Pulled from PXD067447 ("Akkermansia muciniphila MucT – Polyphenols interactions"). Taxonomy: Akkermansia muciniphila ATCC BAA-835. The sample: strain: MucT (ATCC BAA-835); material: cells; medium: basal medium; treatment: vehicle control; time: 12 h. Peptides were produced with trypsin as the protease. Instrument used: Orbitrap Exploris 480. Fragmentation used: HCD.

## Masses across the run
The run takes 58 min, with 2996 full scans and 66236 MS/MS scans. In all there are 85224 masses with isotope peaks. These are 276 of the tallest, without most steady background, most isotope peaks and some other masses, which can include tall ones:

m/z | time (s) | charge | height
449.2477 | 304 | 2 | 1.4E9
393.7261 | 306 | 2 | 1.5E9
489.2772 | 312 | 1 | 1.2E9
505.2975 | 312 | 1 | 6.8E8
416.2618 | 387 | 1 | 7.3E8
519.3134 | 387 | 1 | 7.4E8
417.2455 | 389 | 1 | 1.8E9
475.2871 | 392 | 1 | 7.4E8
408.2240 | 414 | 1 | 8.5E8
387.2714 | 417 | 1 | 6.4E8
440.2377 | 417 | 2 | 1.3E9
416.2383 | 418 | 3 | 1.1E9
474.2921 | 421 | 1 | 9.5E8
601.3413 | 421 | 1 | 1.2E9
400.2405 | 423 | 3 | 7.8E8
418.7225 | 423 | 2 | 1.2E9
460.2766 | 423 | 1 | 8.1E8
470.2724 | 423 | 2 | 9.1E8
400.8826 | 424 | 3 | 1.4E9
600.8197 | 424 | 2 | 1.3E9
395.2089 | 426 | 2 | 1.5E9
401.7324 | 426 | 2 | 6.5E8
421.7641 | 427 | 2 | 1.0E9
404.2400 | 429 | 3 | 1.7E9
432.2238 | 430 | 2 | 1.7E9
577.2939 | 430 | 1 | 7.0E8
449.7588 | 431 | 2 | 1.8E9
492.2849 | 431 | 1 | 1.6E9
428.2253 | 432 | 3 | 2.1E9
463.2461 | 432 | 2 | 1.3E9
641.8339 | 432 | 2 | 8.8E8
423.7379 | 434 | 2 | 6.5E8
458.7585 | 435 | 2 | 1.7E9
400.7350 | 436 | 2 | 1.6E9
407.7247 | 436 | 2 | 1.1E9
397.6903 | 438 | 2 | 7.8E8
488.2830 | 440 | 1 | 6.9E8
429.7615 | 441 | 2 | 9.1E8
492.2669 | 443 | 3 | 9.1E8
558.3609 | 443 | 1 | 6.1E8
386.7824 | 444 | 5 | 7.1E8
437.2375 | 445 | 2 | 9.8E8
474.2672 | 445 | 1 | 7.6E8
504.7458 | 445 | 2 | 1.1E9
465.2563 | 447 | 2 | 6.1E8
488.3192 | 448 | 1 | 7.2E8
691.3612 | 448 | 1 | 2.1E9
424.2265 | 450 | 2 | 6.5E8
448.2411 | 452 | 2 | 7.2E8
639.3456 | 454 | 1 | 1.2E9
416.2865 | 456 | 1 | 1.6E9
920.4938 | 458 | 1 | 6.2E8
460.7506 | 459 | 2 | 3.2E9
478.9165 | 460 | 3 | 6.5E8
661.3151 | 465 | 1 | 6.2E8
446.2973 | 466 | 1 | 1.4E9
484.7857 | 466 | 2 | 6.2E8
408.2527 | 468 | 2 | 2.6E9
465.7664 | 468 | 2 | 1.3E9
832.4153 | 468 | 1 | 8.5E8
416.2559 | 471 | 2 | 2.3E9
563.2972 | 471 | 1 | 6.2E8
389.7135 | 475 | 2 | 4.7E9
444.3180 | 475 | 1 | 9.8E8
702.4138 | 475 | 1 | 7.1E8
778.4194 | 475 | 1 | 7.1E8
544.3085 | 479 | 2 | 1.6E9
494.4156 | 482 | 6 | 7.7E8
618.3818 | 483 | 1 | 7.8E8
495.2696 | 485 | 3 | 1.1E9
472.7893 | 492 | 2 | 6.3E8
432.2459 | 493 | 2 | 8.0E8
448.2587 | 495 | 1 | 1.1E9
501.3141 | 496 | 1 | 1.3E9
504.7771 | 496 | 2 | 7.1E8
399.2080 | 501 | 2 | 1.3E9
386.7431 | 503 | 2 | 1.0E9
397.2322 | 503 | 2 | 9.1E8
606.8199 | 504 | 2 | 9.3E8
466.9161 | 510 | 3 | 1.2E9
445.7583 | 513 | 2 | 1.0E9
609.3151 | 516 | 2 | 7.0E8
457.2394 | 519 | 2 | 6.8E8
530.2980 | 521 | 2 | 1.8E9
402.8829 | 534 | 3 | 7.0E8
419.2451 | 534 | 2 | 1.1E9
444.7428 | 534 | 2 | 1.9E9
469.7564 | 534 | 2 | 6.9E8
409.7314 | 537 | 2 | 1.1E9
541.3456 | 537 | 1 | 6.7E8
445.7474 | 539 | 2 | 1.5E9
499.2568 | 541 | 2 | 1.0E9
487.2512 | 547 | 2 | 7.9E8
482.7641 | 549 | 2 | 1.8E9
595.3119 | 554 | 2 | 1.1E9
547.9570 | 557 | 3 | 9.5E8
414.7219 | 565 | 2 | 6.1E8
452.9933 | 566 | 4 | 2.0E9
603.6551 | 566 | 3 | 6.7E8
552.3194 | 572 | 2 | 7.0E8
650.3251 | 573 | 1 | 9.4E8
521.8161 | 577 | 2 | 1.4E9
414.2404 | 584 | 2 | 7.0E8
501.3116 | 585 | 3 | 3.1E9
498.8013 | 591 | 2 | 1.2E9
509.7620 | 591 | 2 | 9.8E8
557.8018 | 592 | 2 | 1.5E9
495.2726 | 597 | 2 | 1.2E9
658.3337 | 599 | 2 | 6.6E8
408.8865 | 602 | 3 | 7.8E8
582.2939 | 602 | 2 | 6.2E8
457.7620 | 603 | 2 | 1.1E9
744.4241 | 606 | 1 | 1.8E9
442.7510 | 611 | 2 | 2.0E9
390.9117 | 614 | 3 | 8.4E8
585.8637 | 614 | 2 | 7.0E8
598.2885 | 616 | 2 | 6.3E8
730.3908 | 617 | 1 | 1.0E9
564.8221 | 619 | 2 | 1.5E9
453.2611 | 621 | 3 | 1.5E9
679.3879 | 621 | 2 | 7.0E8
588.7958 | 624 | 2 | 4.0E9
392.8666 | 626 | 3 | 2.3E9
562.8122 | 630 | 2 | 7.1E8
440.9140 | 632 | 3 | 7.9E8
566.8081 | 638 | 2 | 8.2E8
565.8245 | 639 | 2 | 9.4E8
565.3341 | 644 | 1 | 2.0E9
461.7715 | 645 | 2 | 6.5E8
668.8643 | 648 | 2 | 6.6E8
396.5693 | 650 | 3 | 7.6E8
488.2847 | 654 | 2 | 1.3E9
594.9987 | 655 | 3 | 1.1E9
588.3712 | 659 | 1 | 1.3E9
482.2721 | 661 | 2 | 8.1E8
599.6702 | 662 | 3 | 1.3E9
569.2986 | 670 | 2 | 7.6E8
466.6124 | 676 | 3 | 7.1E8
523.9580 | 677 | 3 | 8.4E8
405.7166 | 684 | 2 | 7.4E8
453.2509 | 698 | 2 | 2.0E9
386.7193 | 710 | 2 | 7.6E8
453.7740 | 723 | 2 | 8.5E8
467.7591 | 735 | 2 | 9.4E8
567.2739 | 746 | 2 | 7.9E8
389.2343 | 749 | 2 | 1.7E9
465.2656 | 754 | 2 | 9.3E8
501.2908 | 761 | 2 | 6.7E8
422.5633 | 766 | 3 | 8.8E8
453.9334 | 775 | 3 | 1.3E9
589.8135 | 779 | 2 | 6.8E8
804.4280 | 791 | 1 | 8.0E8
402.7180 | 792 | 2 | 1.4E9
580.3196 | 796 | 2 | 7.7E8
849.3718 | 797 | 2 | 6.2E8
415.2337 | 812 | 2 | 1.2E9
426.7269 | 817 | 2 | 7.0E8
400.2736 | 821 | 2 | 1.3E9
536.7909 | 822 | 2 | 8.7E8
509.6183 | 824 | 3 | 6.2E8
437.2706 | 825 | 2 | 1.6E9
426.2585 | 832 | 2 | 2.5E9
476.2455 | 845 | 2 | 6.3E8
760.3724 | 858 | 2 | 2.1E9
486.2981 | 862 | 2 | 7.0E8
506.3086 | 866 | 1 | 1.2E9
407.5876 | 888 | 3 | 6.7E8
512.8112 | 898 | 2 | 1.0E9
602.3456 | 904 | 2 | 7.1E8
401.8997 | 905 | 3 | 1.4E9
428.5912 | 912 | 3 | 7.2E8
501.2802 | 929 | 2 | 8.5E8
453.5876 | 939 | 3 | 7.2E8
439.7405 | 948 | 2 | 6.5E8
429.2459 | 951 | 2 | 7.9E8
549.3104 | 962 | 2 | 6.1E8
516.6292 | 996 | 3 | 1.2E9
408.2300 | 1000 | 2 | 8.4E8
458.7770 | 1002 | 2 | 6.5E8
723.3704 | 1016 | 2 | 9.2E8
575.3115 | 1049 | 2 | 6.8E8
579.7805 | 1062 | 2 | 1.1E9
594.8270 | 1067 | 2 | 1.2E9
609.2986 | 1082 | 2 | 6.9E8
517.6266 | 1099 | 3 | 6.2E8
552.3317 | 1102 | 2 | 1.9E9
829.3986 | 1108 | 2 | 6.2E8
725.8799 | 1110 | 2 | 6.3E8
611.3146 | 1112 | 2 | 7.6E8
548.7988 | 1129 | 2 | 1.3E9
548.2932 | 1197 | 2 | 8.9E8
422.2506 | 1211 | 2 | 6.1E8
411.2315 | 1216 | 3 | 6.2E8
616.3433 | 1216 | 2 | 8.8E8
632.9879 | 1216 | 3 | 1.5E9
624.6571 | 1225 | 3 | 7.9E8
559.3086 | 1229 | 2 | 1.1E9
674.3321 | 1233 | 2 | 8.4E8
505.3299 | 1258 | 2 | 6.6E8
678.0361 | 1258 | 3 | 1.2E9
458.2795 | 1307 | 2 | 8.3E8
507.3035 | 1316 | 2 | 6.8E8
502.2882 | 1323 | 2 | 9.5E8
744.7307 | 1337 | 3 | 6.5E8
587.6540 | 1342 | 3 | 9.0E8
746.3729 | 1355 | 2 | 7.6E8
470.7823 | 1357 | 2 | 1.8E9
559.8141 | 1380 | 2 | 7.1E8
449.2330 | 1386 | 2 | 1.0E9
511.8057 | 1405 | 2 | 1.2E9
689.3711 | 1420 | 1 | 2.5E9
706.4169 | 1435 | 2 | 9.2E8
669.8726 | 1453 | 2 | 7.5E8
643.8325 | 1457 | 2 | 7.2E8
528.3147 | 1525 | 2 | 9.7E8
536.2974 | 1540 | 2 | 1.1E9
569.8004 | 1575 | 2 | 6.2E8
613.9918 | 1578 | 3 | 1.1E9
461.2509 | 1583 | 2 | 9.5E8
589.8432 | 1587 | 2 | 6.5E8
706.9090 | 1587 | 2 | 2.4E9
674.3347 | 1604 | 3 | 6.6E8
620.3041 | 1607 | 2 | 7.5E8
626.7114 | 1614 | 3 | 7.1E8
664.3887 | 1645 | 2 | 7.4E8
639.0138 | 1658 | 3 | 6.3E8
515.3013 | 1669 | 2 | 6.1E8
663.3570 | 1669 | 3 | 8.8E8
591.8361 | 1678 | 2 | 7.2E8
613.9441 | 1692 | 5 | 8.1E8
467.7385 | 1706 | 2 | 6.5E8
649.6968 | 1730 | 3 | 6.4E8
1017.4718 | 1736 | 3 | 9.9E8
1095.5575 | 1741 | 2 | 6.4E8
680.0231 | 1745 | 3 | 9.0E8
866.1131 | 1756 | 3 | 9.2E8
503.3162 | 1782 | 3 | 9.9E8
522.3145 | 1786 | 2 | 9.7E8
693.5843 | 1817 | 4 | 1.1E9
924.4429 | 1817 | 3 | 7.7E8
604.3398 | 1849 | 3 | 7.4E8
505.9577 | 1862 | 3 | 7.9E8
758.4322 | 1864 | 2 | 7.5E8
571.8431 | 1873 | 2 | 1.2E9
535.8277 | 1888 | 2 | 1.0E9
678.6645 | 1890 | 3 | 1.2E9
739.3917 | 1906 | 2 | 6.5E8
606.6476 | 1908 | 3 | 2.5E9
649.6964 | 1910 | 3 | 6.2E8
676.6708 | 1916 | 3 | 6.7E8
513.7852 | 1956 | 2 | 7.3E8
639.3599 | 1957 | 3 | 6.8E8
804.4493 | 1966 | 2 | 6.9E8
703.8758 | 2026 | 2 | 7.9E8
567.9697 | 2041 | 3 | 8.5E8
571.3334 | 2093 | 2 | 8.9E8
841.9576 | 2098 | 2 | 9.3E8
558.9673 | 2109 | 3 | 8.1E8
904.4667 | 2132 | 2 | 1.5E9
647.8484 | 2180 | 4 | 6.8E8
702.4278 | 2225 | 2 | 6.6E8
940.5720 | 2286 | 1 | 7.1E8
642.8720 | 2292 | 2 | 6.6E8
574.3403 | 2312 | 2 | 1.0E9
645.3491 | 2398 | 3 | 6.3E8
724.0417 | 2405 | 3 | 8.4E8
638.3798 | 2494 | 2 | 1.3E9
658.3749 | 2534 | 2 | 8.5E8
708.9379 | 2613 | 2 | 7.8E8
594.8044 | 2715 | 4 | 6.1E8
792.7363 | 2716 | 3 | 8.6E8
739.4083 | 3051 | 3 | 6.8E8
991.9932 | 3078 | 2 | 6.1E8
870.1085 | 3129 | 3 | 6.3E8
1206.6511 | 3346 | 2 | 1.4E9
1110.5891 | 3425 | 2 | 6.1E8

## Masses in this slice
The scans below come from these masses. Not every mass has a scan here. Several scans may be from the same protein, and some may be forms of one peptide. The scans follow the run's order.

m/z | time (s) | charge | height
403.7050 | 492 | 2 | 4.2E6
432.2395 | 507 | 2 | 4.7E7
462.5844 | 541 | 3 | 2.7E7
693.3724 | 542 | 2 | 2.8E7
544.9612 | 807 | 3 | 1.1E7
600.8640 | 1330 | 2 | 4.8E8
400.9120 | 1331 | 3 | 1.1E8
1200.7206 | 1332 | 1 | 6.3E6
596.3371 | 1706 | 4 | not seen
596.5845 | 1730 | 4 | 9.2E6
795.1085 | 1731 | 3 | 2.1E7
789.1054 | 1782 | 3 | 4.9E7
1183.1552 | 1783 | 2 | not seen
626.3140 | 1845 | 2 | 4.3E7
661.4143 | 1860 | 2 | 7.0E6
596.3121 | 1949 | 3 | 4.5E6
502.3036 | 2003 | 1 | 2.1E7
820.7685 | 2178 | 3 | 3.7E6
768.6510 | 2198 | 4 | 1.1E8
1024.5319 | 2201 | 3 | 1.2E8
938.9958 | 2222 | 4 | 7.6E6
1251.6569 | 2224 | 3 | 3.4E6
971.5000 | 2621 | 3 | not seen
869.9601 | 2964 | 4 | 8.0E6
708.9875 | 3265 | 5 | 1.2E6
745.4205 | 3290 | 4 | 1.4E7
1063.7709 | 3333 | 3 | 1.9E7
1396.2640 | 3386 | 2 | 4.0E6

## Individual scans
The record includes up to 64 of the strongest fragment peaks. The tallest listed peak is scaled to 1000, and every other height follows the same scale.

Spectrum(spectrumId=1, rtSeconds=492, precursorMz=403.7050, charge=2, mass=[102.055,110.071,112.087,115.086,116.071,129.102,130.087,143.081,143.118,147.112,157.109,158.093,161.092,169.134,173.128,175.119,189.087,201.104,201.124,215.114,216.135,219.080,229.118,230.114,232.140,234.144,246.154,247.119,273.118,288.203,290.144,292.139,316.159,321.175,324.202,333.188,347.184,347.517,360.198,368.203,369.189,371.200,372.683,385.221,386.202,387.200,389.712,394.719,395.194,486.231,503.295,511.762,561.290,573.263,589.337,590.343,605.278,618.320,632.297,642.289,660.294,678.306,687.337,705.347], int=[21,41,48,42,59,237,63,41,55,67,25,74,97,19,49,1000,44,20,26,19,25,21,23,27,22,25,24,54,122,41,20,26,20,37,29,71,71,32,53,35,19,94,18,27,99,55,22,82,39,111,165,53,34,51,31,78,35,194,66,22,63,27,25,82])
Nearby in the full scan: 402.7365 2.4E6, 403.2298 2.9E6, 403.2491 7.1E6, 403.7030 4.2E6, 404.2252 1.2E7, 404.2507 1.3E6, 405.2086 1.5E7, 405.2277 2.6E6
Putative peptide: TSDGISAR
Estimated confidence: 0.99
Runners-up: none in contention
Source protein: Phospho-N-acetylmuramoyl-pentapeptide-transferase (mraY, B2UPL5)
Fragment assignments: 112.087 imm. R-NH3, 157.109 y1-H2O, 158.093 y1-NH3, 161.092 a2, 173.128 internal IS-CO, 175.119 y1, 189.087 b2, 201.124 internal IS, 246.154 y2, 316.159 y3-NH3, 333.188 y3, 395.194 precursor-NH3(2+), 503.295 y5, 618.320 y6, 632.297 b7, 687.337 y7-H2O, 705.347 y7

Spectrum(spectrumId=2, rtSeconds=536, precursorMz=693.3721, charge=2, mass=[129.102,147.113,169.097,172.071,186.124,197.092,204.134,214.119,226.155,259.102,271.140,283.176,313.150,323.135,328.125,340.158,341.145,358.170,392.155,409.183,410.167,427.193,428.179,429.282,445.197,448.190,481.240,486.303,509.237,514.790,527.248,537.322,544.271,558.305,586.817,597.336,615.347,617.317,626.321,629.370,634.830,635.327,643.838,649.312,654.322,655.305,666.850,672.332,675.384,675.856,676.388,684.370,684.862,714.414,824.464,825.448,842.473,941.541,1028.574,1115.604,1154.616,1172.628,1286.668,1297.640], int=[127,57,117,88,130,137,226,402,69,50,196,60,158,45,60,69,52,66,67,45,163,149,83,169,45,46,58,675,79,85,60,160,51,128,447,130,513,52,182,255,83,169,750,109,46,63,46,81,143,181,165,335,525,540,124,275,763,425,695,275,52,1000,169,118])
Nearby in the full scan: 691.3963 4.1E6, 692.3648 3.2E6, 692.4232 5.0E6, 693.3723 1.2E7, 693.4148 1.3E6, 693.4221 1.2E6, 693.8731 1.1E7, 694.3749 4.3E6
Putative peptide: VNGSSVQVEGPKGK
Estimated confidence: 0.99
Runners-up: none in contention
Source protein: Large ribosomal subunit protein uL6 (rplF, B2UQM5)
Fragment assignments: 129.102 y1-H2O, 147.113 y1, 172.071 internal NG, 186.124 a2, 197.092 b2-NH3, 204.134 y2, 214.119 b2, 226.155 internal PK, 259.102 internal NGS, 271.140 b3, 283.176 internal GPK, 340.158 b4-H2O, 341.145 b4-NH3, 358.170 b4, 427.193 b5-H2O, 428.179 b5-NH3, 429.282 y4, 486.303 y5, 514.790 y10(2+), 527.248 b6-NH3, 544.271 b6, 558.305 y11(2+), 586.817 y12(2+), 597.336 y6-H2O, 615.347 y6, 634.830 y13-H2O(2+), 635.327 y13-NH3(2+), 643.838 y13(2+), 654.322 b7-H2O, 655.305 b7-NH3, 672.332 b7, 684.370 precursor-H2O(2+), 684.862 precursor-NH3(2+), 714.414 y7, 824.464 y8-H2O, 825.448 y8-NH3, 842.473 y8, 941.541 y9, 1028.574 y10, 1115.604 y11, 1154.616 y12-H2O, 1172.628 y12, 1286.668 y13

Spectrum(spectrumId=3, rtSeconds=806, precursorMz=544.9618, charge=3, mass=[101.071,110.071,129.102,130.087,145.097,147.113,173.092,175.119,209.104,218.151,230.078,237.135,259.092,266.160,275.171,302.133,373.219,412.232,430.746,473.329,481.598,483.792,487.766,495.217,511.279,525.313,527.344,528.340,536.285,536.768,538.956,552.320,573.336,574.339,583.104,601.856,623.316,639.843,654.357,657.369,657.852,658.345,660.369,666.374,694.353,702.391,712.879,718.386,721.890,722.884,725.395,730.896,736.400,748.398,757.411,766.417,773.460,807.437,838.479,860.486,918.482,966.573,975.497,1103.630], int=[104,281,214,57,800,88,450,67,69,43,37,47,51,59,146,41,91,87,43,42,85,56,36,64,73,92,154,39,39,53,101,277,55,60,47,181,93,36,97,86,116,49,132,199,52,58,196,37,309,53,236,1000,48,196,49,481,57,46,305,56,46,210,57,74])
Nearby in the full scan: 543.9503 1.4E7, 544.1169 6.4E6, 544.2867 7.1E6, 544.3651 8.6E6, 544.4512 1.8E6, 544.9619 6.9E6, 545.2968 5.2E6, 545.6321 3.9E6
Putative peptide: TAEEVHKLAELHGAK
Estimated confidence: 0.99
Runners-up: none in contention
Source protein: Phospho-N-acetylmuramoyl-pentapeptide-transferase (mraY, B2UPL5)
Fragment assignments: 110.071 imm. H, 129.102 y1-H2O, 130.087 y1-NH3, 145.097 a2, 147.113 y1, 173.092 b2, 218.151 y2, 237.135 internal VH, 259.092 internal EE, 266.160 internal HK, 275.171 y3, 302.133 b3, 412.232 y4, 483.792 y9(2+), 495.217 internal EEVH, 511.279 y14(3+), 525.313 y5, 538.956 precursor-H2O(3+), 552.320 y10(2+), 601.856 y11(2+), 654.357 y6, 657.369 y12-H2O(2+), 666.374 y12(2+), 721.890 y13-H2O(2+), 725.395 y7, 730.896 y13(2+), 757.411 y14-H2O(2+), 766.417 y14(2+), 838.479 y8, 966.573 y9, 1103.630 y10

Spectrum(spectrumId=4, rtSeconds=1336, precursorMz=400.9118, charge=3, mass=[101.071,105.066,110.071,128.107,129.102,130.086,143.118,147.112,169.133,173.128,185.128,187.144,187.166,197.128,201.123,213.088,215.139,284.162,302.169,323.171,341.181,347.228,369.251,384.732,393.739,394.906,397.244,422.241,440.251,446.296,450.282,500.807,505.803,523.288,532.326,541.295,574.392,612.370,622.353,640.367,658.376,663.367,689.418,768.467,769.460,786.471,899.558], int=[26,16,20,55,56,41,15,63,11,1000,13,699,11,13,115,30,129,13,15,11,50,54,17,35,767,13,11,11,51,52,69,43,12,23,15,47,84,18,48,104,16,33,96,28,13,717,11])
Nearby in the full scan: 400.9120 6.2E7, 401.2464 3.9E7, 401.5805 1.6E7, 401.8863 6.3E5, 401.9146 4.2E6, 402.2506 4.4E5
Putative peptide: SITLPDKVTVK
Estimated confidence: 0.99
Runners-up: none in contention
Source protein: Large ribosomal subunit protein uL6 (rplF, B2UQM5)
Fragment assignments: 129.102 y1-H2O, 130.086 y1-NH3, 147.112 y1, 173.128 a2, 201.123 b2, 213.088 internal PD, 215.139 y4-NH3(2+), 284.162 b3-H2O, 302.169 b3, 341.181 internal PDK, 347.228 y3, 384.732 y7-H2O(2+), 393.739 y7(2+), 394.906 precursor-H2O(3+), 397.244 b4-H2O, 440.251 internal PDKV, 446.296 y4, 450.282 y8(2+), 500.807 y9(2+), 541.295 internal PDKVT, 574.392 y5, 640.367 internal PDKVTV, 689.418 y6, 768.467 y7-H2O, 786.471 y7, 899.558 y8

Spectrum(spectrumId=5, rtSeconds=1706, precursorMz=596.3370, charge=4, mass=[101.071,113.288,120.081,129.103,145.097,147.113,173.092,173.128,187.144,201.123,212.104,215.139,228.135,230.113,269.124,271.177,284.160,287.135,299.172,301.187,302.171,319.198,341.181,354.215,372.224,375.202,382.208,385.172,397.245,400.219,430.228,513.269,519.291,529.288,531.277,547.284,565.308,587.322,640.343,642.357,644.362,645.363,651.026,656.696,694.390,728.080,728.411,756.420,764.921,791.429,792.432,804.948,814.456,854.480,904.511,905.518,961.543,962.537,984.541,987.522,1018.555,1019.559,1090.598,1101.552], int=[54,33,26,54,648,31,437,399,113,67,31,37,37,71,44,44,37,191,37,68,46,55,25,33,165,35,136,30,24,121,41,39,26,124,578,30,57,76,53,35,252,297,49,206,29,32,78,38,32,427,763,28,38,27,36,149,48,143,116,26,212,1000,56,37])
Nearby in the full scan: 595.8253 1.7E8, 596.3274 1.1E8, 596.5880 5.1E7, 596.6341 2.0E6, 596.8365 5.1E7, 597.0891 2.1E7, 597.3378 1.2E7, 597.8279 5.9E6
Relative to scan 4, the neutral mass is about 1181.61 Da heavier. The peaks in common include scan 4's b2, b3 and y1. Shifted by that mass, divided by the ion's charge: scan 4's y7(2+) to 984.541 (y19(2+) here).
Putative peptide: SITLPDKVTVKVNGSSVQVEGPK
Estimated confidence: 0.99
Runners-up: none in contention
Source protein: Large ribosomal subunit protein uL6 (rplF, B2UQM5)
Fragment assignments: 101.071 imm. Q, 129.103 y1-H2O, 147.113 y1, 173.128 a2, 201.123 b2, 284.160 b3-H2O, 301.187 y3, 302.171 b3, 397.245 b4-H2O, 430.228 y4, 519.291 b10-NH3(2+), 656.696 y19(3+), 694.390 y20(3+), 728.080 y21(3+), 728.411 y21(3+) isotope, 756.420 y7, 764.921 y15(2+), 804.948 b16-H2O(2+), 814.456 y16(2+), 854.480 b17-H2O(2+), 984.541 y19(2+), 987.522 y10, 1101.552 y11
Another precursor seems to contribute: TAGGLFLPDTAK (2+), giving 173.092 b2, 230.113 b3, 287.135 b4, 319.198 y3, 400.219 b5, 531.277 y5, 547.284 b6, 644.362 y6, 791.429 y7, 904.511 y8, 1018.555 y10

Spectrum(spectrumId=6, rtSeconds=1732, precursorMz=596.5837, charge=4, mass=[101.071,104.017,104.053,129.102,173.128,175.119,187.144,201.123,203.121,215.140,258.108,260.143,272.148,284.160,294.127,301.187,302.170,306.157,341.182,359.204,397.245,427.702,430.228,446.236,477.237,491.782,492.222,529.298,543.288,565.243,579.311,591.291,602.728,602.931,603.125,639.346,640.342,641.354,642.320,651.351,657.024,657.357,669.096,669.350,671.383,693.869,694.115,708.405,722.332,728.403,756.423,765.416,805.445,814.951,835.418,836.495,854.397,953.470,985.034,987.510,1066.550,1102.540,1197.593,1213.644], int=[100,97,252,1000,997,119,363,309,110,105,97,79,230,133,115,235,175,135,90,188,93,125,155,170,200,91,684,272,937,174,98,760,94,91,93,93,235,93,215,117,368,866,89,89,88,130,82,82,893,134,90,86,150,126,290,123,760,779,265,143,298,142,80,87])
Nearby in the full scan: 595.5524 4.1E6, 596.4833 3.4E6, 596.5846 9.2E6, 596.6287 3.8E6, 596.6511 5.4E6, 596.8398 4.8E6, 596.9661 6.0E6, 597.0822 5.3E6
Relative to scan 5, the neutral mass is about 0.99 Da heavier. Recurring here: scan 5's b2, b3, y3, y4, y7 and y10. Moved by the same mass, divided by the ion's charge: that scan's y11 to 1102.540, y15(2+) to 765.416, y16(2+) to 814.951, y19(2+) to 985.034, y19(3+) to 657.024.
Putative peptide: SITLPDKVTVKVN(+0.98)GSSVQVEGPK
Estimated confidence: 0.98
Runners-up: none in contention
Source protein: Large ribosomal subunit protein uL6 (rplF, B2UQM5)
Fragment assignments: 101.071 imm. Q, 129.102 y1-H2O, 173.128 a2, 201.123 b2, 284.160 b3-H2O, 301.187 y3, 302.170 b3, 341.182 internal PDK, 397.245 b4-H2O, 430.228 y4, 529.298 y5, 639.346 y6-H2O, 657.024 y19(3+), 657.357 y6, 728.403 y21(3+), 756.423 y7, 765.416 y15(2+), 805.445 b16-H2O(2+), 814.951 y16(2+), 836.495 b8-H2O, 985.034 y19(2+), 987.510 y10, 1102.540 y11

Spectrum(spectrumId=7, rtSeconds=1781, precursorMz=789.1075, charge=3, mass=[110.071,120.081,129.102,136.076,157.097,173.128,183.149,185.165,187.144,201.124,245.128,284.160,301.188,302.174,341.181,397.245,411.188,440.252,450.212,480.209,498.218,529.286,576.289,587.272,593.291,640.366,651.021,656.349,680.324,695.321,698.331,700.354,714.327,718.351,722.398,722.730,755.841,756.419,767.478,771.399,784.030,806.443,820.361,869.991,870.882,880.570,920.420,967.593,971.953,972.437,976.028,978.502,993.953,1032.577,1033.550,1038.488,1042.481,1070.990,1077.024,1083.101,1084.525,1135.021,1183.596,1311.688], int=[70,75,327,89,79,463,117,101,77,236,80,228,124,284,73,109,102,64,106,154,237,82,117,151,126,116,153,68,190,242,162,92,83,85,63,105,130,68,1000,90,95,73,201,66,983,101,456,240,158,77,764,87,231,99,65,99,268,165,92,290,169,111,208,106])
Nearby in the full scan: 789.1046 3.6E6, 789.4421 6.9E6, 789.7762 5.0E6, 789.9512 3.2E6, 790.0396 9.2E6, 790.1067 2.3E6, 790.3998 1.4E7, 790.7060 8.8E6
Putative peptide: SITLPDKVTVKVN(-17.03)GSSVQVEGPK
Estimated confidence: 0.30
Runners-up: other - 0.70
Source protein: Large ribosomal subunit protein uL6 (rplF, B2UQM5), if the peptide is right
Fragment assignments: 129.102 y1-H2O, 173.128 a2, 201.124 b2, 284.160 b3-H2O, 301.188 y3, 302.174 b3, 341.181 internal PDK, 397.245 b4-H2O, 440.252 internal PDKV, 640.366 internal PDKVTV, 656.349 y13(2+), 722.398 y21(3+), 722.730 y21(3+) isotope, 756.419 y7, 869.991 y17(2+), 976.028 y19(2+), 1032.577 y20(2+), 1083.101 y21(2+), 1084.525 y11, 1183.596 y12, 1311.688 y13

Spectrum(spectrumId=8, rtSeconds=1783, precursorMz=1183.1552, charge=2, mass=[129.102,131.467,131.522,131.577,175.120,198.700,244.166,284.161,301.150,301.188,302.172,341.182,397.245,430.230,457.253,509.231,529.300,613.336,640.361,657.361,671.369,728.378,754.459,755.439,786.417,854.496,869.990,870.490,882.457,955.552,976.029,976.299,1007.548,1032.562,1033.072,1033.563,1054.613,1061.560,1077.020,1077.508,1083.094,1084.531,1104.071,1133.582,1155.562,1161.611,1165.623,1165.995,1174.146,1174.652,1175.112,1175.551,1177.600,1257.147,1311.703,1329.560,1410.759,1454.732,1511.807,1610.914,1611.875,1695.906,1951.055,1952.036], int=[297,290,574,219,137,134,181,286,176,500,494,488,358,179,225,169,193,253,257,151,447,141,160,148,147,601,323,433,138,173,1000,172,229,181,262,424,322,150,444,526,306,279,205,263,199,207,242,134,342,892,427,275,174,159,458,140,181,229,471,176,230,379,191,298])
Against scan 5, the neutral mass is about 17.02 Da lighter. Recurring here: scan 5's b3, y3 and y4. Moved by the same mass, divided by the ion's charge: scan 5's y11 to 1084.531, y19(2+) to 976.029.
Putative peptide: SITLPDKVTVKVN(-17.03)GSSVQVEGPK
Estimated confidence: 0.70
Runners-up: other - 0.30
Source protein: Large ribosomal subunit protein uL6 (rplF, B2UQM5), if the peptide is right
Fragment assignments: 129.102 y1-H2O, 244.166 y2, 284.161 b3-H2O, 301.188 y3, 302.172 b3, 341.182 internal PDK, 397.245 b4-H2O, 430.230 y4, 529.300 y5, 657.361 y6, 755.439 b7, 854.496 b8, 869.990 y17(2+), 870.490 y17(2+) isotope, 955.552 b9, 976.029 y19(2+), 1032.562 y20(2+), 1033.072 b20(2+), 1054.613 b10, 1061.560 b21(2+), 1083.094 y21(2+), 1084.531 y11, 1174.146 precursor-H2O(2+), 1174.652 precursor-NH3(2+), 1311.703 y13, 1410.759 y14, 1511.807 y15, 1951.055 y19

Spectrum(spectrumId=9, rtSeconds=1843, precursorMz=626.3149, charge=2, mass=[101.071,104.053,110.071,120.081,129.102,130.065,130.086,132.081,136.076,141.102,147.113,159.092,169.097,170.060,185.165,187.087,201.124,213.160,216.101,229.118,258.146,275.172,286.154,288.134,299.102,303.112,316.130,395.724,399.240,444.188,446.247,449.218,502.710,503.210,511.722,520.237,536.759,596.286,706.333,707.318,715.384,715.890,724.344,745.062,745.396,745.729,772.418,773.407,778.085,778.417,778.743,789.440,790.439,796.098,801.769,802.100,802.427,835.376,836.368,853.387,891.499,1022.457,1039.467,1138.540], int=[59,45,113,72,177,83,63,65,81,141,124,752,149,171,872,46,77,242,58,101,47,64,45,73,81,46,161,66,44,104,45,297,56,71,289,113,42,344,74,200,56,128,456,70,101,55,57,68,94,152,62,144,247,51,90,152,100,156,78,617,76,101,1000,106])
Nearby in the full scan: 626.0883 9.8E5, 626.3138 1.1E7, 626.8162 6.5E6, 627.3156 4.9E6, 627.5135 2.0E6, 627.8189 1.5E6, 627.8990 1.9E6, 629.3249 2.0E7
Putative peptide: none found

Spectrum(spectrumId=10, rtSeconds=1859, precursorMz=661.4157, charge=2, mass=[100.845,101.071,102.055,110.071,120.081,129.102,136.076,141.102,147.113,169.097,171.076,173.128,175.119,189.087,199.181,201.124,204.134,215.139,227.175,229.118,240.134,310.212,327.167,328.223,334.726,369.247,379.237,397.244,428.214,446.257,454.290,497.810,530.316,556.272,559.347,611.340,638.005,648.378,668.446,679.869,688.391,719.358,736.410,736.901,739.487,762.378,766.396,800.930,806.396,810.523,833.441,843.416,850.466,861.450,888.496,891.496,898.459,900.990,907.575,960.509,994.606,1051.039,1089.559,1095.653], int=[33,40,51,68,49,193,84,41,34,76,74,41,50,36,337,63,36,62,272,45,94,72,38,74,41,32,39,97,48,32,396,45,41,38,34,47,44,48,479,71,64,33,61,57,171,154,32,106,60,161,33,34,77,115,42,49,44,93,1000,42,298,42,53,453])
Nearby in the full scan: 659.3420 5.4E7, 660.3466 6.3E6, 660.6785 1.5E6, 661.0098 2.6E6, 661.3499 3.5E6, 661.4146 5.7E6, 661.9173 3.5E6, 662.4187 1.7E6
Putative peptide: LLTSPAAPIVLAR
Estimated confidence: 0.99
Runners-up: none in contention
Source protein: Carbamoyltransferase (Amuc_1399, B2UKV0)
Fragment assignments: 141.102 internal PA-CO, 169.097 internal PA, 171.076 internal TS-H2O, 175.119 y1, 189.087 internal TS, 199.181 a2, 215.139 internal LT, 227.175 b2, 240.134 internal PAA, 310.212 b3-H2O, 327.167 internal SPAA, 328.223 b3, 334.726 y6(2+), 397.244 b4-H2O, 454.290 y9(2+), 497.810 y10(2+), 668.446 y6, 739.487 y7, 810.523 y8, 907.575 y9, 994.606 y10, 1095.653 y11

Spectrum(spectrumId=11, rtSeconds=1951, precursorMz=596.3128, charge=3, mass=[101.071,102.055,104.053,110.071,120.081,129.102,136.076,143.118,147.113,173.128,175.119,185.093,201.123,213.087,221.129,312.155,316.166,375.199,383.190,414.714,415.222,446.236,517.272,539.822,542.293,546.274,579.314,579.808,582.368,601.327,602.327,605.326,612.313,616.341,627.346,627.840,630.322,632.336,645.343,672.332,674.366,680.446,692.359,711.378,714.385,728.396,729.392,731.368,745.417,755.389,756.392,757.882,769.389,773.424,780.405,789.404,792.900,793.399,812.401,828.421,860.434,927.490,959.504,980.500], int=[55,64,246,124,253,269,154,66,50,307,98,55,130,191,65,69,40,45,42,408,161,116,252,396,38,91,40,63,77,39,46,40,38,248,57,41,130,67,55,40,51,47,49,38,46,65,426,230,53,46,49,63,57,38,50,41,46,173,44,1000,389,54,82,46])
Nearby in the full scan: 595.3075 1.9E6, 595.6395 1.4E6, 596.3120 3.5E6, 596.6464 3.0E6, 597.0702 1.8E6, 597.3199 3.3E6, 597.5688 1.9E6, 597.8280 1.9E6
Putative peptide: DAKPFAVMVPDVAAAER
Estimated confidence: 0.99
Runners-up: none in contention
Source protein: Carbamoyltransferase (Amuc_1399, B2UKV0)
Fragment assignments: 102.055 imm. E, 104.053 imm. M, 120.081 imm. F, 175.119 y1, 185.093 internal PD-CO, 213.087 internal PD, 312.155 internal VPD, 316.166 internal PFA, 375.199 y3, 383.190 internal PDVA, 414.714 y8(2+), 446.236 y4, 517.272 y5, 546.274 internal PFAVM, 602.327 a6, 612.313 b6-H2O, 616.341 y6, 630.322 b6, 645.343 internal PFAVMV, 711.378 b7-H2O, 729.392 b7, 731.368 y7, 828.421 y8, 860.434 b8, 927.490 y9, 959.504 b9

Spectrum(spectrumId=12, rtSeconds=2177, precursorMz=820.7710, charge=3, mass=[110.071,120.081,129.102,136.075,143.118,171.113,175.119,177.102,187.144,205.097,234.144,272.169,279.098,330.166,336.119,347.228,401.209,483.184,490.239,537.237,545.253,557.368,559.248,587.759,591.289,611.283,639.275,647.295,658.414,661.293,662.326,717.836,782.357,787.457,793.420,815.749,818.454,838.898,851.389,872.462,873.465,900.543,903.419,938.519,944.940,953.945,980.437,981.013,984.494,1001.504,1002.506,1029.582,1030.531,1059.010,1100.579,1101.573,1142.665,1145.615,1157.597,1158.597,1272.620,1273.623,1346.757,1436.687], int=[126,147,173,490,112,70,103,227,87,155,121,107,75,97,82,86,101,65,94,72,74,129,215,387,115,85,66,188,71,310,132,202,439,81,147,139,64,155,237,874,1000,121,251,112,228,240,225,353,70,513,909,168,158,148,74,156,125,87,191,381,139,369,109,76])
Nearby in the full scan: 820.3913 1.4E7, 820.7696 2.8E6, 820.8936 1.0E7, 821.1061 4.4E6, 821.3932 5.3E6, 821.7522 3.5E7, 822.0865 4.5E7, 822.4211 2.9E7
Putative peptide: TLDAVPQVIAVDAHPDGPTFALGR
Estimated confidence: 0.90
Runners-up: none in contention
Source protein: Carbamoyltransferase (Amuc_1399, B2UKV0)
Fragment assignments: 110.071 imm. H, 120.081 imm. F, 175.119 y1, 187.144 a2, 330.166 b3, 818.454 y8, 981.013 y19(2+), 1030.531 y10
Another precursor seems to contribute: GFYDGVEPIATWER (2+), giving 205.097 b2, 483.184 b4, 490.239 y3, 591.289 y4, 639.275 b6, 662.326 y5, 872.462 y7, 1001.504 y8, 1100.579 y9, 1157.597 y10, 1272.620 y11

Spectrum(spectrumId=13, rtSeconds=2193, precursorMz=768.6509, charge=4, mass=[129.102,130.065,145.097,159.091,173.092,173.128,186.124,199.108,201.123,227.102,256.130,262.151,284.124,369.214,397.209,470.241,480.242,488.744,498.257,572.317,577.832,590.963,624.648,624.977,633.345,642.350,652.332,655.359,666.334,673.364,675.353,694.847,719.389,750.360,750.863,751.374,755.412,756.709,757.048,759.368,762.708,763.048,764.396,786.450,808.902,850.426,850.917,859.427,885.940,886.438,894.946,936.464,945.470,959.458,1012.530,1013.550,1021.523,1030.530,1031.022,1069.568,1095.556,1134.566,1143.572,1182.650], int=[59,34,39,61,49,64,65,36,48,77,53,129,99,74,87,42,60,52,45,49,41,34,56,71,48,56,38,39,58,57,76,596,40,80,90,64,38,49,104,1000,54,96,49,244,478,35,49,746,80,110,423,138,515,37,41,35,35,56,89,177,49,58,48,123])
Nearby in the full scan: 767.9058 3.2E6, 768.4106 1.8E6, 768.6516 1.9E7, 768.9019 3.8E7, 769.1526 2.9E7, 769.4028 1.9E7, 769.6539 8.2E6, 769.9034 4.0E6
Putative peptide: GKLSWTLPEGITATVEGNQLSVDRAGESR
Estimated confidence: 0.99
Runners-up: none in contention
Source protein: Large ribosomal subunit protein uL6 (rplF, B2UQM5)
Fragment assignments: 145.097 internal TA-CO, 159.091 imm. W, 173.092 internal TA, 173.128 internal LS-CO, 186.124 b2, 199.108 internal PE-CO, 201.123 internal LS, 227.102 internal PE, 262.151 y2, 284.124 internal PEG, 369.214 b4-NH3, 397.209 internal LPEG, 488.744 y9(2+), 498.257 internal PEGIT, 572.317 b5, 633.345 b12-H2O(2+), 642.350 b12(2+), 655.359 b6-H2O, 666.334 y12(2+), 673.364 b6, 675.353 y6, 694.847 y13(2+), 719.389 b14-H2O(2+), 750.360 y14-H2O(2+), 750.863 y14-NH3(2+), 759.368 y14(2+), 762.708 y22(3+), 763.048 y22(3+) isotope, 764.396 precursor-NH3(4+), 786.450 b7, 808.902 y15(2+), 850.426 y16-H2O(2+), 850.917 y16-NH3(2+), 859.427 y16(2+), 885.940 y17-H2O(2+), 886.438 y17-NH3(2+), 894.946 y17(2+), 936.464 y18-H2O(2+), 945.470 y18(2+), 959.458 y9-NH3, 1021.523 y20-H2O(2+), 1030.530 y20(2+), 1031.022 y20(2+) isotope, 1069.568 b10, 1134.566 y22-H2O(2+), 1143.572 y22(2+), 1182.650 b11

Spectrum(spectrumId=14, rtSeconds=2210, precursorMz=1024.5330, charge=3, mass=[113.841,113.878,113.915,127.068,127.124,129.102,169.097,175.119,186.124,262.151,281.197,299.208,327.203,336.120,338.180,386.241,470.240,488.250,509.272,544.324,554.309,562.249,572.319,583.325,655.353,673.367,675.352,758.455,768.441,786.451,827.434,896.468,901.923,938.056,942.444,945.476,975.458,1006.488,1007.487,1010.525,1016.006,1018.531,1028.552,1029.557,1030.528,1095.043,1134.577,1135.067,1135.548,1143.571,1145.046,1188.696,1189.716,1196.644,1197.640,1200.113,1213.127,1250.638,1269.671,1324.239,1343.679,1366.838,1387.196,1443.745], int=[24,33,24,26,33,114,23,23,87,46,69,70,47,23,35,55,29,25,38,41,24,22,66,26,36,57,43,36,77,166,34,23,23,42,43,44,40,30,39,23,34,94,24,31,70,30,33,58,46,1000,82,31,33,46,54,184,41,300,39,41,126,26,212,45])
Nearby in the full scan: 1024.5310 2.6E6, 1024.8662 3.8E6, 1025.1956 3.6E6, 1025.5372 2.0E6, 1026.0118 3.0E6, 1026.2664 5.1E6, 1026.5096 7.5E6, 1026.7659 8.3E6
The same neutral mass as scan 13, at another charge and at about the same time. The peaks in common include that scan's b5, b6, b7, y2, y6, y18(2+), y20(2+) and y22(2+).
Putative peptide: GKLSWTLPEGITATVEGNQLSVDRAGESR
Estimated confidence: 0.90
Runners-up: none in contention
Source protein: Large ribosomal subunit protein uL6 (rplF, B2UQM5)
Fragment assignments: 169.097 b2-NH3, 175.119 y1, 186.124 b2, 262.151 y2, 281.197 b3-H2O, 299.208 b3, 338.180 y6(2+), 386.241 b4, 488.250 internal LSWT, 544.324 a5, 554.309 b5-H2O, 572.319 b5, 655.353 b6-H2O, 673.367 b6, 675.352 y6, 758.455 a7, 768.441 b7-H2O, 786.451 b7, 945.476 y18(2+), 1018.531 precursor-H2O(3+), 1030.528 y20(2+), 1095.043 y21(2+), 1135.067 y22-NH3(2+), 1143.571 y22(2+), 1200.113 y23(2+), 1250.638 y24(2+), 1343.679 y25(2+), 1387.196 y26(2+), 1443.745 y27(2+)

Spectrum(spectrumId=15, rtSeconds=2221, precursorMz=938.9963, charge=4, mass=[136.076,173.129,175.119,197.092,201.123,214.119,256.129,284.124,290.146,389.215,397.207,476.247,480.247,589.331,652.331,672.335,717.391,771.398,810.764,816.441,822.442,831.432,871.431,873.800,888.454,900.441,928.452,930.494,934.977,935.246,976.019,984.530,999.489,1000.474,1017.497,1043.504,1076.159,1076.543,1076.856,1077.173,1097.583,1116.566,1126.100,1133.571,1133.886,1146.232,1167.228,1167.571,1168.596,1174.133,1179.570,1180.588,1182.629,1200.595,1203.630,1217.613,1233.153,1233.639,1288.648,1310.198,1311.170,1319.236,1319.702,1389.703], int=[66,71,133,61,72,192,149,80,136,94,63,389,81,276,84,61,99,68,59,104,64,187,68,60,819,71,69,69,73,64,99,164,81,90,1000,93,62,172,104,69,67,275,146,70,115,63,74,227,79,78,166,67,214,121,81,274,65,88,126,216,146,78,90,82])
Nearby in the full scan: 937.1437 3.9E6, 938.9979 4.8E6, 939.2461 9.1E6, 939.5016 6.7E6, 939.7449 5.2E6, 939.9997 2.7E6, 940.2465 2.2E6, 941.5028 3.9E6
Putative peptide: VNGSSVQVEGPKGKLSWTLPEGITATVEGNQLSVDR
Estimated confidence: 0.99
Runners-up: none in contention
Source protein: Large ribosomal subunit protein uL6 (rplF, B2UQM5)
Fragment assignments: 173.129 internal LS-CO, 175.119 y1, 197.092 b2-NH3, 201.123 internal LS, 214.119 b2, 284.124 internal EGP, 290.146 y2, 389.215 y3, 397.207 internal LPEG, 476.247 y4, 589.331 y5, 672.335 b7, 717.391 y6, 771.398 b8, 822.442 b24(3+), 831.432 y7, 871.431 y8-NH3, 888.454 y8, 900.441 b9, 976.019 b19-NH3(2+), 984.530 b19(2+), 999.489 y9-H2O, 1000.474 y9-NH3, 1017.497 y9, 1097.583 b21(2+), 1116.566 y10, 1126.100 b22(2+), 1200.595 y11-NH3, 1217.613 y11, 1233.153 b24(2+), 1288.648 y12, 1310.198 b26-H2O(2+), 1389.703 y13

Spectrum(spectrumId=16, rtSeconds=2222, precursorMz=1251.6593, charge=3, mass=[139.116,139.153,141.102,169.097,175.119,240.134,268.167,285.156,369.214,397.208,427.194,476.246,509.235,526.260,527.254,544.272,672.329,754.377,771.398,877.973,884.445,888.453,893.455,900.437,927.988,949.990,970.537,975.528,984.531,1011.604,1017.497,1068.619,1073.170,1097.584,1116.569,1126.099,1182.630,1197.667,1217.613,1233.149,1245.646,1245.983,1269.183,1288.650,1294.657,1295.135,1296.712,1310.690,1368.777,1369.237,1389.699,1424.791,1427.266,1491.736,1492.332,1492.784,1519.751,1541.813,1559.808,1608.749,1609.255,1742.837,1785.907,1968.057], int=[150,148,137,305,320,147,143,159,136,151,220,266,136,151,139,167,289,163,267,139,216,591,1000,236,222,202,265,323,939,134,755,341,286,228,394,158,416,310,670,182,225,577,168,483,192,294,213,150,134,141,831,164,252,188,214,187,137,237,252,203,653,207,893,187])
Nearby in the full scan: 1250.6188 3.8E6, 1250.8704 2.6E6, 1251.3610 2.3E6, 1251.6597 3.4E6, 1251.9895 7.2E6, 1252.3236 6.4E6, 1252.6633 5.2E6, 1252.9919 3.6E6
Same neutral mass as scan 15, in a different charge state and at about the same time. The peaks in common include scan 15's y1, y4, y8, y9, y10, y11, y12 and y13.
Putative peptide: VNGSSVQVEGPKGKLSWTLPEGITATVEGNQLSVDR
Estimated confidence: 0.90
Runners-up: none in contention
Source protein: Large ribosomal subunit protein uL6 (rplF, B2UQM5)
Fragment assignments: 175.119 y1, 397.208 internal LPEG, 427.194 b5-H2O, 476.246 y4, 526.260 b6-H2O, 527.254 b6-NH3, 544.272 b6, 672.329 b7, 754.377 b8-NH3, 771.398 b8, 884.445 y17-H2O(2+), 888.453 y8, 893.455 y17(2+), 900.437 b9, 927.988 b18(2+), 949.990 y18(2+), 975.528 b19-H2O(2+), 984.531 b19(2+), 1017.497 y9, 1097.584 b21(2+), 1116.569 y10, 1126.099 b22(2+), 1217.613 y11, 1233.149 b24(2+), 1245.646 precursor-H2O(3+), 1245.983 precursor-NH3(3+), 1288.650 y12, 1310.690 b26-NH3(2+), 1389.699 y13, 1427.266 y27(2+), 1541.813 y15-H2O, 1559.808 y15, 1785.907 y17, 1968.057 b19

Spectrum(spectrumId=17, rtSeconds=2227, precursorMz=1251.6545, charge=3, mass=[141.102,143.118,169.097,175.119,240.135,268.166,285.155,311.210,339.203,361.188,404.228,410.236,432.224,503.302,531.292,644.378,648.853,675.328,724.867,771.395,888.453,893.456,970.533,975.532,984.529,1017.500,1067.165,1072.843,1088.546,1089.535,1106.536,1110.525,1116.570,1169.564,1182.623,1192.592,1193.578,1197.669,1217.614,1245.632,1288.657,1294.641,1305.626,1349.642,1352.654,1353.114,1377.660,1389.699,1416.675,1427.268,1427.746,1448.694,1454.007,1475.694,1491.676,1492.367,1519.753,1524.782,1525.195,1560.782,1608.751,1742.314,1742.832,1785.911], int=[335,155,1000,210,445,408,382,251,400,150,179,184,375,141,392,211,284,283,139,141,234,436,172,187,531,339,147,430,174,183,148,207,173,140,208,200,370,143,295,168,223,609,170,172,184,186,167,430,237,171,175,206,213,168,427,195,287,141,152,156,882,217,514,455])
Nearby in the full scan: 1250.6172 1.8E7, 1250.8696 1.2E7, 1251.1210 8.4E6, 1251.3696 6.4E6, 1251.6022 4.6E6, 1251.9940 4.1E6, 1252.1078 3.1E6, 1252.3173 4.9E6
Same precursor as scan 16 and at about the same time. The peaks in common include that scan's y9, y10, y11, y12, y13, y17, y17(2+) and y27(2+).
Putative peptide: VNGSSVQVEGPKGKLSWTLPEGITATVEGNQLSVDR
Estimated confidence: 0.90
Runners-up: none in contention
Source protein: Large ribosomal subunit protein uL6 (rplF, B2UQM5)
Fragment assignments: 175.119 y1, 771.395 b8, 888.453 y8, 893.456 y17(2+), 975.532 b19-H2O(2+), 984.529 b19(2+), 1017.500 y9, 1116.570 y10, 1182.623 b12, 1217.614 y11, 1288.657 y12, 1389.699 y13, 1427.268 y27(2+), 1785.911 y17

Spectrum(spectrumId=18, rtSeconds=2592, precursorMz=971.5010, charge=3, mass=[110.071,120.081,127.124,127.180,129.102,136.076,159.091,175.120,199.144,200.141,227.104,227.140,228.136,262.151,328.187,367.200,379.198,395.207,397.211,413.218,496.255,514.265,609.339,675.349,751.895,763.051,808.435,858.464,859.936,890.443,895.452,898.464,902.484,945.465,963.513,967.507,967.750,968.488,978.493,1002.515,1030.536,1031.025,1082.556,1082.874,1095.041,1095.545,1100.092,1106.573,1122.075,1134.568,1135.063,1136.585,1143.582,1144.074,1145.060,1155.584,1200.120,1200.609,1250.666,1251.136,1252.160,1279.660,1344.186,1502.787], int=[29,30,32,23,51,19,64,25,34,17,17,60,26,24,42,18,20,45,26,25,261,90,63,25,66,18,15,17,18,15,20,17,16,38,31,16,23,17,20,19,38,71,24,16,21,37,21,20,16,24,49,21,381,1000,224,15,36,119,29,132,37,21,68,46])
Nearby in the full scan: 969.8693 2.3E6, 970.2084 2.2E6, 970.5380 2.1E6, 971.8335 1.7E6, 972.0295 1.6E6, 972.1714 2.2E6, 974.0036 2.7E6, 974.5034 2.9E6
Putative peptide: (+26.02)-LSWTLPEGITATVEGNQLSVDRAGESR
Estimated confidence: 0.35
Runners-up: other - 0.65
Source protein: Large ribosomal subunit protein uL6 (rplF, B2UQM5), if the peptide is right
Fragment assignments: 159.091 imm. W, 175.120 y1, 199.144 a2, 227.140 b2, 262.151 y2, 395.207 b3-H2O, 397.211 internal LPEG, 413.218 b3, 496.255 b4-H2O, 514.265 b4, 609.339 b5-H2O, 675.349 y6, 945.465 y18(2+), 1030.536 y20(2+), 1095.041 y21(2+), 1095.545 y21(2+) isotope, 1106.573 b10-H2O, 1134.568 y22-H2O(2+), 1135.063 y22-NH3(2+), 1143.582 y22(2+), 1144.074 y22(2+) isotope, 1200.120 y23(2+), 1200.609 y11-NH3

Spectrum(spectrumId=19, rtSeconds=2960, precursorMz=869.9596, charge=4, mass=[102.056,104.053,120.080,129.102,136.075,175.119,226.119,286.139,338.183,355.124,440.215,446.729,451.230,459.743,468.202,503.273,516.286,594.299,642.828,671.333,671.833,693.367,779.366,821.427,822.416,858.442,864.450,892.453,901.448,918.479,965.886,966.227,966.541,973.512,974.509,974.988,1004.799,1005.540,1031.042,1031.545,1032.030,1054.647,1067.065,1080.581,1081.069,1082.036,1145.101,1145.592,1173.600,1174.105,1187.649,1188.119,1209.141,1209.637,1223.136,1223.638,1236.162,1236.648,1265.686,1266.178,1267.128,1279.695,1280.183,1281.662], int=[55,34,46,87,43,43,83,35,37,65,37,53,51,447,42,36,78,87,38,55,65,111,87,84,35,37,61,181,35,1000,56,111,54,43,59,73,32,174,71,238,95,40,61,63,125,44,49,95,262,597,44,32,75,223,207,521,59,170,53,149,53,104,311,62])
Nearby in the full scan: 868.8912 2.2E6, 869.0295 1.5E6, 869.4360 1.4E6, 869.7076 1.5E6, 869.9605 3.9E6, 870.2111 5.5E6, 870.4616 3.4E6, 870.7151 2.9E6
Putative peptide: MAITTIEQ(+0.98)AAAALKFEIAGMVQGVGFRPHVYR
Estimated confidence: 0.30
Runners-up: MAITTIEQAAAALKFEIAGMVQGVGFRPHVYR picked at isotope +1 - 0.15; other - 0.55
The extra dalton could be deamidation or an isotope peak.
Source protein: Carbamoyltransferase (Amuc_1399, B2UKV0), if the peptide is right
Fragment assignments for the leading candidate: 102.056 imm. E, 104.053 imm. M, 120.080 imm. F, 136.075 imm. Y, 175.119 y1, 338.183 y2, 516.286 y8(2+), 1031.545 y8, 1032.030 b20(2+), 1145.592 b22(2+), 1174.105 b23(2+), 1187.649 y10, 1223.638 b24(2+)

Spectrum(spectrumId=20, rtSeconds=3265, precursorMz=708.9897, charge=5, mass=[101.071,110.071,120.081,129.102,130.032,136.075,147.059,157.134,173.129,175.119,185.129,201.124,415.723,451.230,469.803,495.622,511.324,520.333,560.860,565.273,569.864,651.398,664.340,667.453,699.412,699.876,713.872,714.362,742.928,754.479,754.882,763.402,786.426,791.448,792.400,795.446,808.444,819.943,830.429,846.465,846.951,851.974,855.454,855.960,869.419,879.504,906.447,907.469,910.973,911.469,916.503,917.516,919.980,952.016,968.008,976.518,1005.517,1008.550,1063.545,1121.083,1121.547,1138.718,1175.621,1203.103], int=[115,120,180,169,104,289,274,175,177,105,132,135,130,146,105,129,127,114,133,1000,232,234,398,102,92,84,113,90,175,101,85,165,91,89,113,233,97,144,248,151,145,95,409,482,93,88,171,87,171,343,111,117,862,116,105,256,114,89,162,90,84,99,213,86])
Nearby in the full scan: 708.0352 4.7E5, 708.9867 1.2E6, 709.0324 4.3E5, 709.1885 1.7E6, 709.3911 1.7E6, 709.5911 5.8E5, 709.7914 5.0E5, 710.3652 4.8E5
Putative peptide: not identified

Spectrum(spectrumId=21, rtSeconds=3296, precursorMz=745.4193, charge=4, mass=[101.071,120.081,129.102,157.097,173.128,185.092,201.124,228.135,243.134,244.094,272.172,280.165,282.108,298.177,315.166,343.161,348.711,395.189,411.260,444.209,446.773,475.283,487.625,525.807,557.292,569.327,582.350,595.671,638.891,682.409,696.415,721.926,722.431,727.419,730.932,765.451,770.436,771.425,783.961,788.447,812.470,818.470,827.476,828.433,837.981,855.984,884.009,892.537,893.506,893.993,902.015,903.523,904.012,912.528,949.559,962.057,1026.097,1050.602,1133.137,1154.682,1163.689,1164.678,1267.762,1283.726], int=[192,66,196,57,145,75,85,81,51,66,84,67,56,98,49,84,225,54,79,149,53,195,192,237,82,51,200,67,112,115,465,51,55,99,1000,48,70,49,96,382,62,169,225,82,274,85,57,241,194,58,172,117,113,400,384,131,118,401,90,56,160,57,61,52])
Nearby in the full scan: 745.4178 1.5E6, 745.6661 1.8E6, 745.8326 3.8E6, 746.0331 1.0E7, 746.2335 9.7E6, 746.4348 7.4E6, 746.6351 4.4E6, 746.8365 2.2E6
Putative peptide: unassigned
Part of the spectrum fits: SLNEIKDKLLELGLSLGVQVDPSLLTGPVPQAKPR (5+), giving 201.124 b2, 272.172 y2, 315.166 b3, 444.209 b4, 557.292 b5, 696.415 y6, 892.537 y8, 949.559 y9, 1050.602 y10, 1154.682 b10, 1163.689 y11, 1283.726 b11

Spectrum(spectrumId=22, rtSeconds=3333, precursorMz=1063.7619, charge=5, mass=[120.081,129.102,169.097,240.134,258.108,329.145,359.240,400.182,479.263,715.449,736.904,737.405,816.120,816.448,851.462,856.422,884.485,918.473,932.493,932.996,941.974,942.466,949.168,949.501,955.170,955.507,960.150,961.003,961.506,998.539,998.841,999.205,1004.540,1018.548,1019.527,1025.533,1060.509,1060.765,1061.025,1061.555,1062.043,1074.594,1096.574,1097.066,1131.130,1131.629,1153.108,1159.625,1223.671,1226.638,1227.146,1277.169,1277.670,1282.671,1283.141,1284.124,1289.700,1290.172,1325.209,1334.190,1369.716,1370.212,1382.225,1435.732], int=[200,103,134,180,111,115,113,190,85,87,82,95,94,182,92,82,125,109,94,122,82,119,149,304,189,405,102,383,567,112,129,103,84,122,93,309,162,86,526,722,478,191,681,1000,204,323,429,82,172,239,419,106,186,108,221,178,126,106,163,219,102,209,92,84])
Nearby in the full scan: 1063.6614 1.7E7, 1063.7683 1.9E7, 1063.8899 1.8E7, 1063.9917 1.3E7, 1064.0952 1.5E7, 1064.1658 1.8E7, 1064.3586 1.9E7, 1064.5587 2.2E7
Putative peptide: none found

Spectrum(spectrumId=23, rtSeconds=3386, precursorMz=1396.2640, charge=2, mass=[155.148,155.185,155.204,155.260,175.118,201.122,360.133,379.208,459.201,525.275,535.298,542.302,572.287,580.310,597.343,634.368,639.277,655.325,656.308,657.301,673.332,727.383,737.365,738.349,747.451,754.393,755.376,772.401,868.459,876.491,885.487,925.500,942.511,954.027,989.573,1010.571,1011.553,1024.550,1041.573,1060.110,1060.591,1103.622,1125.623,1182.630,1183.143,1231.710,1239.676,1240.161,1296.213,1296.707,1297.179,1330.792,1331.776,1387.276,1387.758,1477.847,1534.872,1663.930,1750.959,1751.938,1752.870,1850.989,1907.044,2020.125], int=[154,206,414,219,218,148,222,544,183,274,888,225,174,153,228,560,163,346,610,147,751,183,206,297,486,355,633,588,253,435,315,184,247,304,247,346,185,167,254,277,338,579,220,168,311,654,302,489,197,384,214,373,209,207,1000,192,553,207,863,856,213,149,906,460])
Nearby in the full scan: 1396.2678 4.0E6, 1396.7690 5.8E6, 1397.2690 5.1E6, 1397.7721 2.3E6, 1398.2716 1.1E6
Putative peptide: SLLNNMVIGVSEGFVKNLEIVGVGFR
Estimated confidence: 0.99
Runners-up: none in contention
Source protein: Large ribosomal subunit protein uL6 (rplF, B2UQM5)
Fragment assignments: 175.118 y1, 201.122 b2, 360.133 internal NNM, 379.208 y3, 459.201 internal NNMV, 525.275 b5-NH3, 535.298 y5, 542.302 b5, 634.368 y6, 655.325 b6-H2O, 656.308 b6-NH3, 673.332 b6, 747.451 y7, 754.393 b7-H2O, 755.376 b7-NH3, 772.401 b7, 868.459 b8-NH3, 876.491 y8, 885.487 b8, 925.500 y17(2+), 942.511 b9, 954.027 y18(2+), 989.573 y9, 1010.571 y19(2+), 1024.550 b10-NH3, 1041.573 b10, 1060.110 y20(2+), 1103.622 y10, 1125.623 y21(2+), 1182.630 y22(2+), 1231.710 y11, 1239.676 y23(2+), 1296.213 y24(2+), 1296.707 y24(2+) isotope, 1330.792 y12, 1387.276 precursor-H2O(2+), 1387.758 precursor-NH3(2+), 1477.847 y13, 1534.872 y14, 1663.930 y15, 1750.959 y16, 1907.044 y18, 2020.125 y19

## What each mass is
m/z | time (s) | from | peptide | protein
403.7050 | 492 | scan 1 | TSDGISAR | mraY
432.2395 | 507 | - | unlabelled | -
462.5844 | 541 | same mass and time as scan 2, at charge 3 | VNGSSVQVEGPKGK | rplF
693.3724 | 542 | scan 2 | VNGSSVQVEGPKGK | rplF
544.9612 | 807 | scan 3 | TAEEVHKLAELHGAK | mraY
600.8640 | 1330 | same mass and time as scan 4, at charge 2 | SITLPDKVTVK | rplF
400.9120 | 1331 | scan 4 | SITLPDKVTVK | rplF
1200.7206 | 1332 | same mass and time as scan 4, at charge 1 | SITLPDKVTVK | rplF
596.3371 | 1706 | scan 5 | SITLPDKVTVKVNGSSVQVEGPK | rplF
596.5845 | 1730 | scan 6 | SITLPDKVTVKVN(+0.98)GSSVQVEGPK | rplF
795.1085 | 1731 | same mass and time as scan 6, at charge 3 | SITLPDKVTVKVN(+0.98)GSSVQVEGPK | rplF
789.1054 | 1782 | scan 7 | SITLPDKVTVKVN(-17.03)GSSVQVEGPK (only a guess) | rplF, if the peptide is right
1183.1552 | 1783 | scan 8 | SITLPDKVTVKVN(-17.03)GSSVQVEGPK (uncertain) | rplF, if the peptide is right
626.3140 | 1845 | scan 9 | unlabelled | -
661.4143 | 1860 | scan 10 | LLTSPAAPIVLAR | Carbamoyltransferase (B2UKV0)
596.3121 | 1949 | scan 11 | DAKPFAVMVPDVAAAER | Carbamoyltransferase (B2UKV0)
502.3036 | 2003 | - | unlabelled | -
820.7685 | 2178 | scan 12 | TLDAVPQVIAVDAHPDGPTFALGR | Carbamoyltransferase (B2UKV0)
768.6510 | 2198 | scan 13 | GKLSWTLPEGITATVEGNQLSVDRAGESR | rplF
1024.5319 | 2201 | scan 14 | GKLSWTLPEGITATVEGNQLSVDRAGESR | rplF
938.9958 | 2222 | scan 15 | VNGSSVQVEGPKGKLSWTLPEGITATVEGNQLSVDR | rplF
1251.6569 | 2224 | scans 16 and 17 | VNGSSVQVEGPKGKLSWTLPEGITATVEGNQLSVDR | rplF
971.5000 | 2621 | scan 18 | (+26.02)-LSWTLPEGITATVEGNQLSVDRAGESR (only a guess) | rplF, if the peptide is right
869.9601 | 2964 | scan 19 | MAITTIEQ(+0.98)AAAALKFEIAGMVQGVGFRPHVYR (only a guess) | Carbamoyltransferase (B2UKV0), if the peptide is right
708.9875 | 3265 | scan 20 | unlabelled | -
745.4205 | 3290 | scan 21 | unlabelled | -
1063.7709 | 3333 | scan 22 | unlabelled | -
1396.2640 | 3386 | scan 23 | SLLNNMVIGVSEGFVKNLEIVGVGFR | rplF

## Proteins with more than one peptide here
- Scans 1 and 3: 2 peptides of Phospho-N-acetylmuramoyl-pentapeptide-transferase (mraY, B2UPL5). These scans cover residues 54-68 and 124-131 of its 367 residues.
- Scans 2, 4, 5, 6, 13, 14, 15, 16, 17 and 23: 6 peptides of Large ribosomal subunit protein uL6 (rplF, B2UQM5). These scans cover residues 8-59 and 70-95 of its 179 residues. Scans 7, 8 and 18 may belong here too.
- Scans 10, 11 and 12: 3 peptides of Carbamoyltransferase (Amuc_1399, B2UKV0). These scans cover residues 258-274, 285-297 and 460-483 of its 775 residues. Scan 19 may belong here too.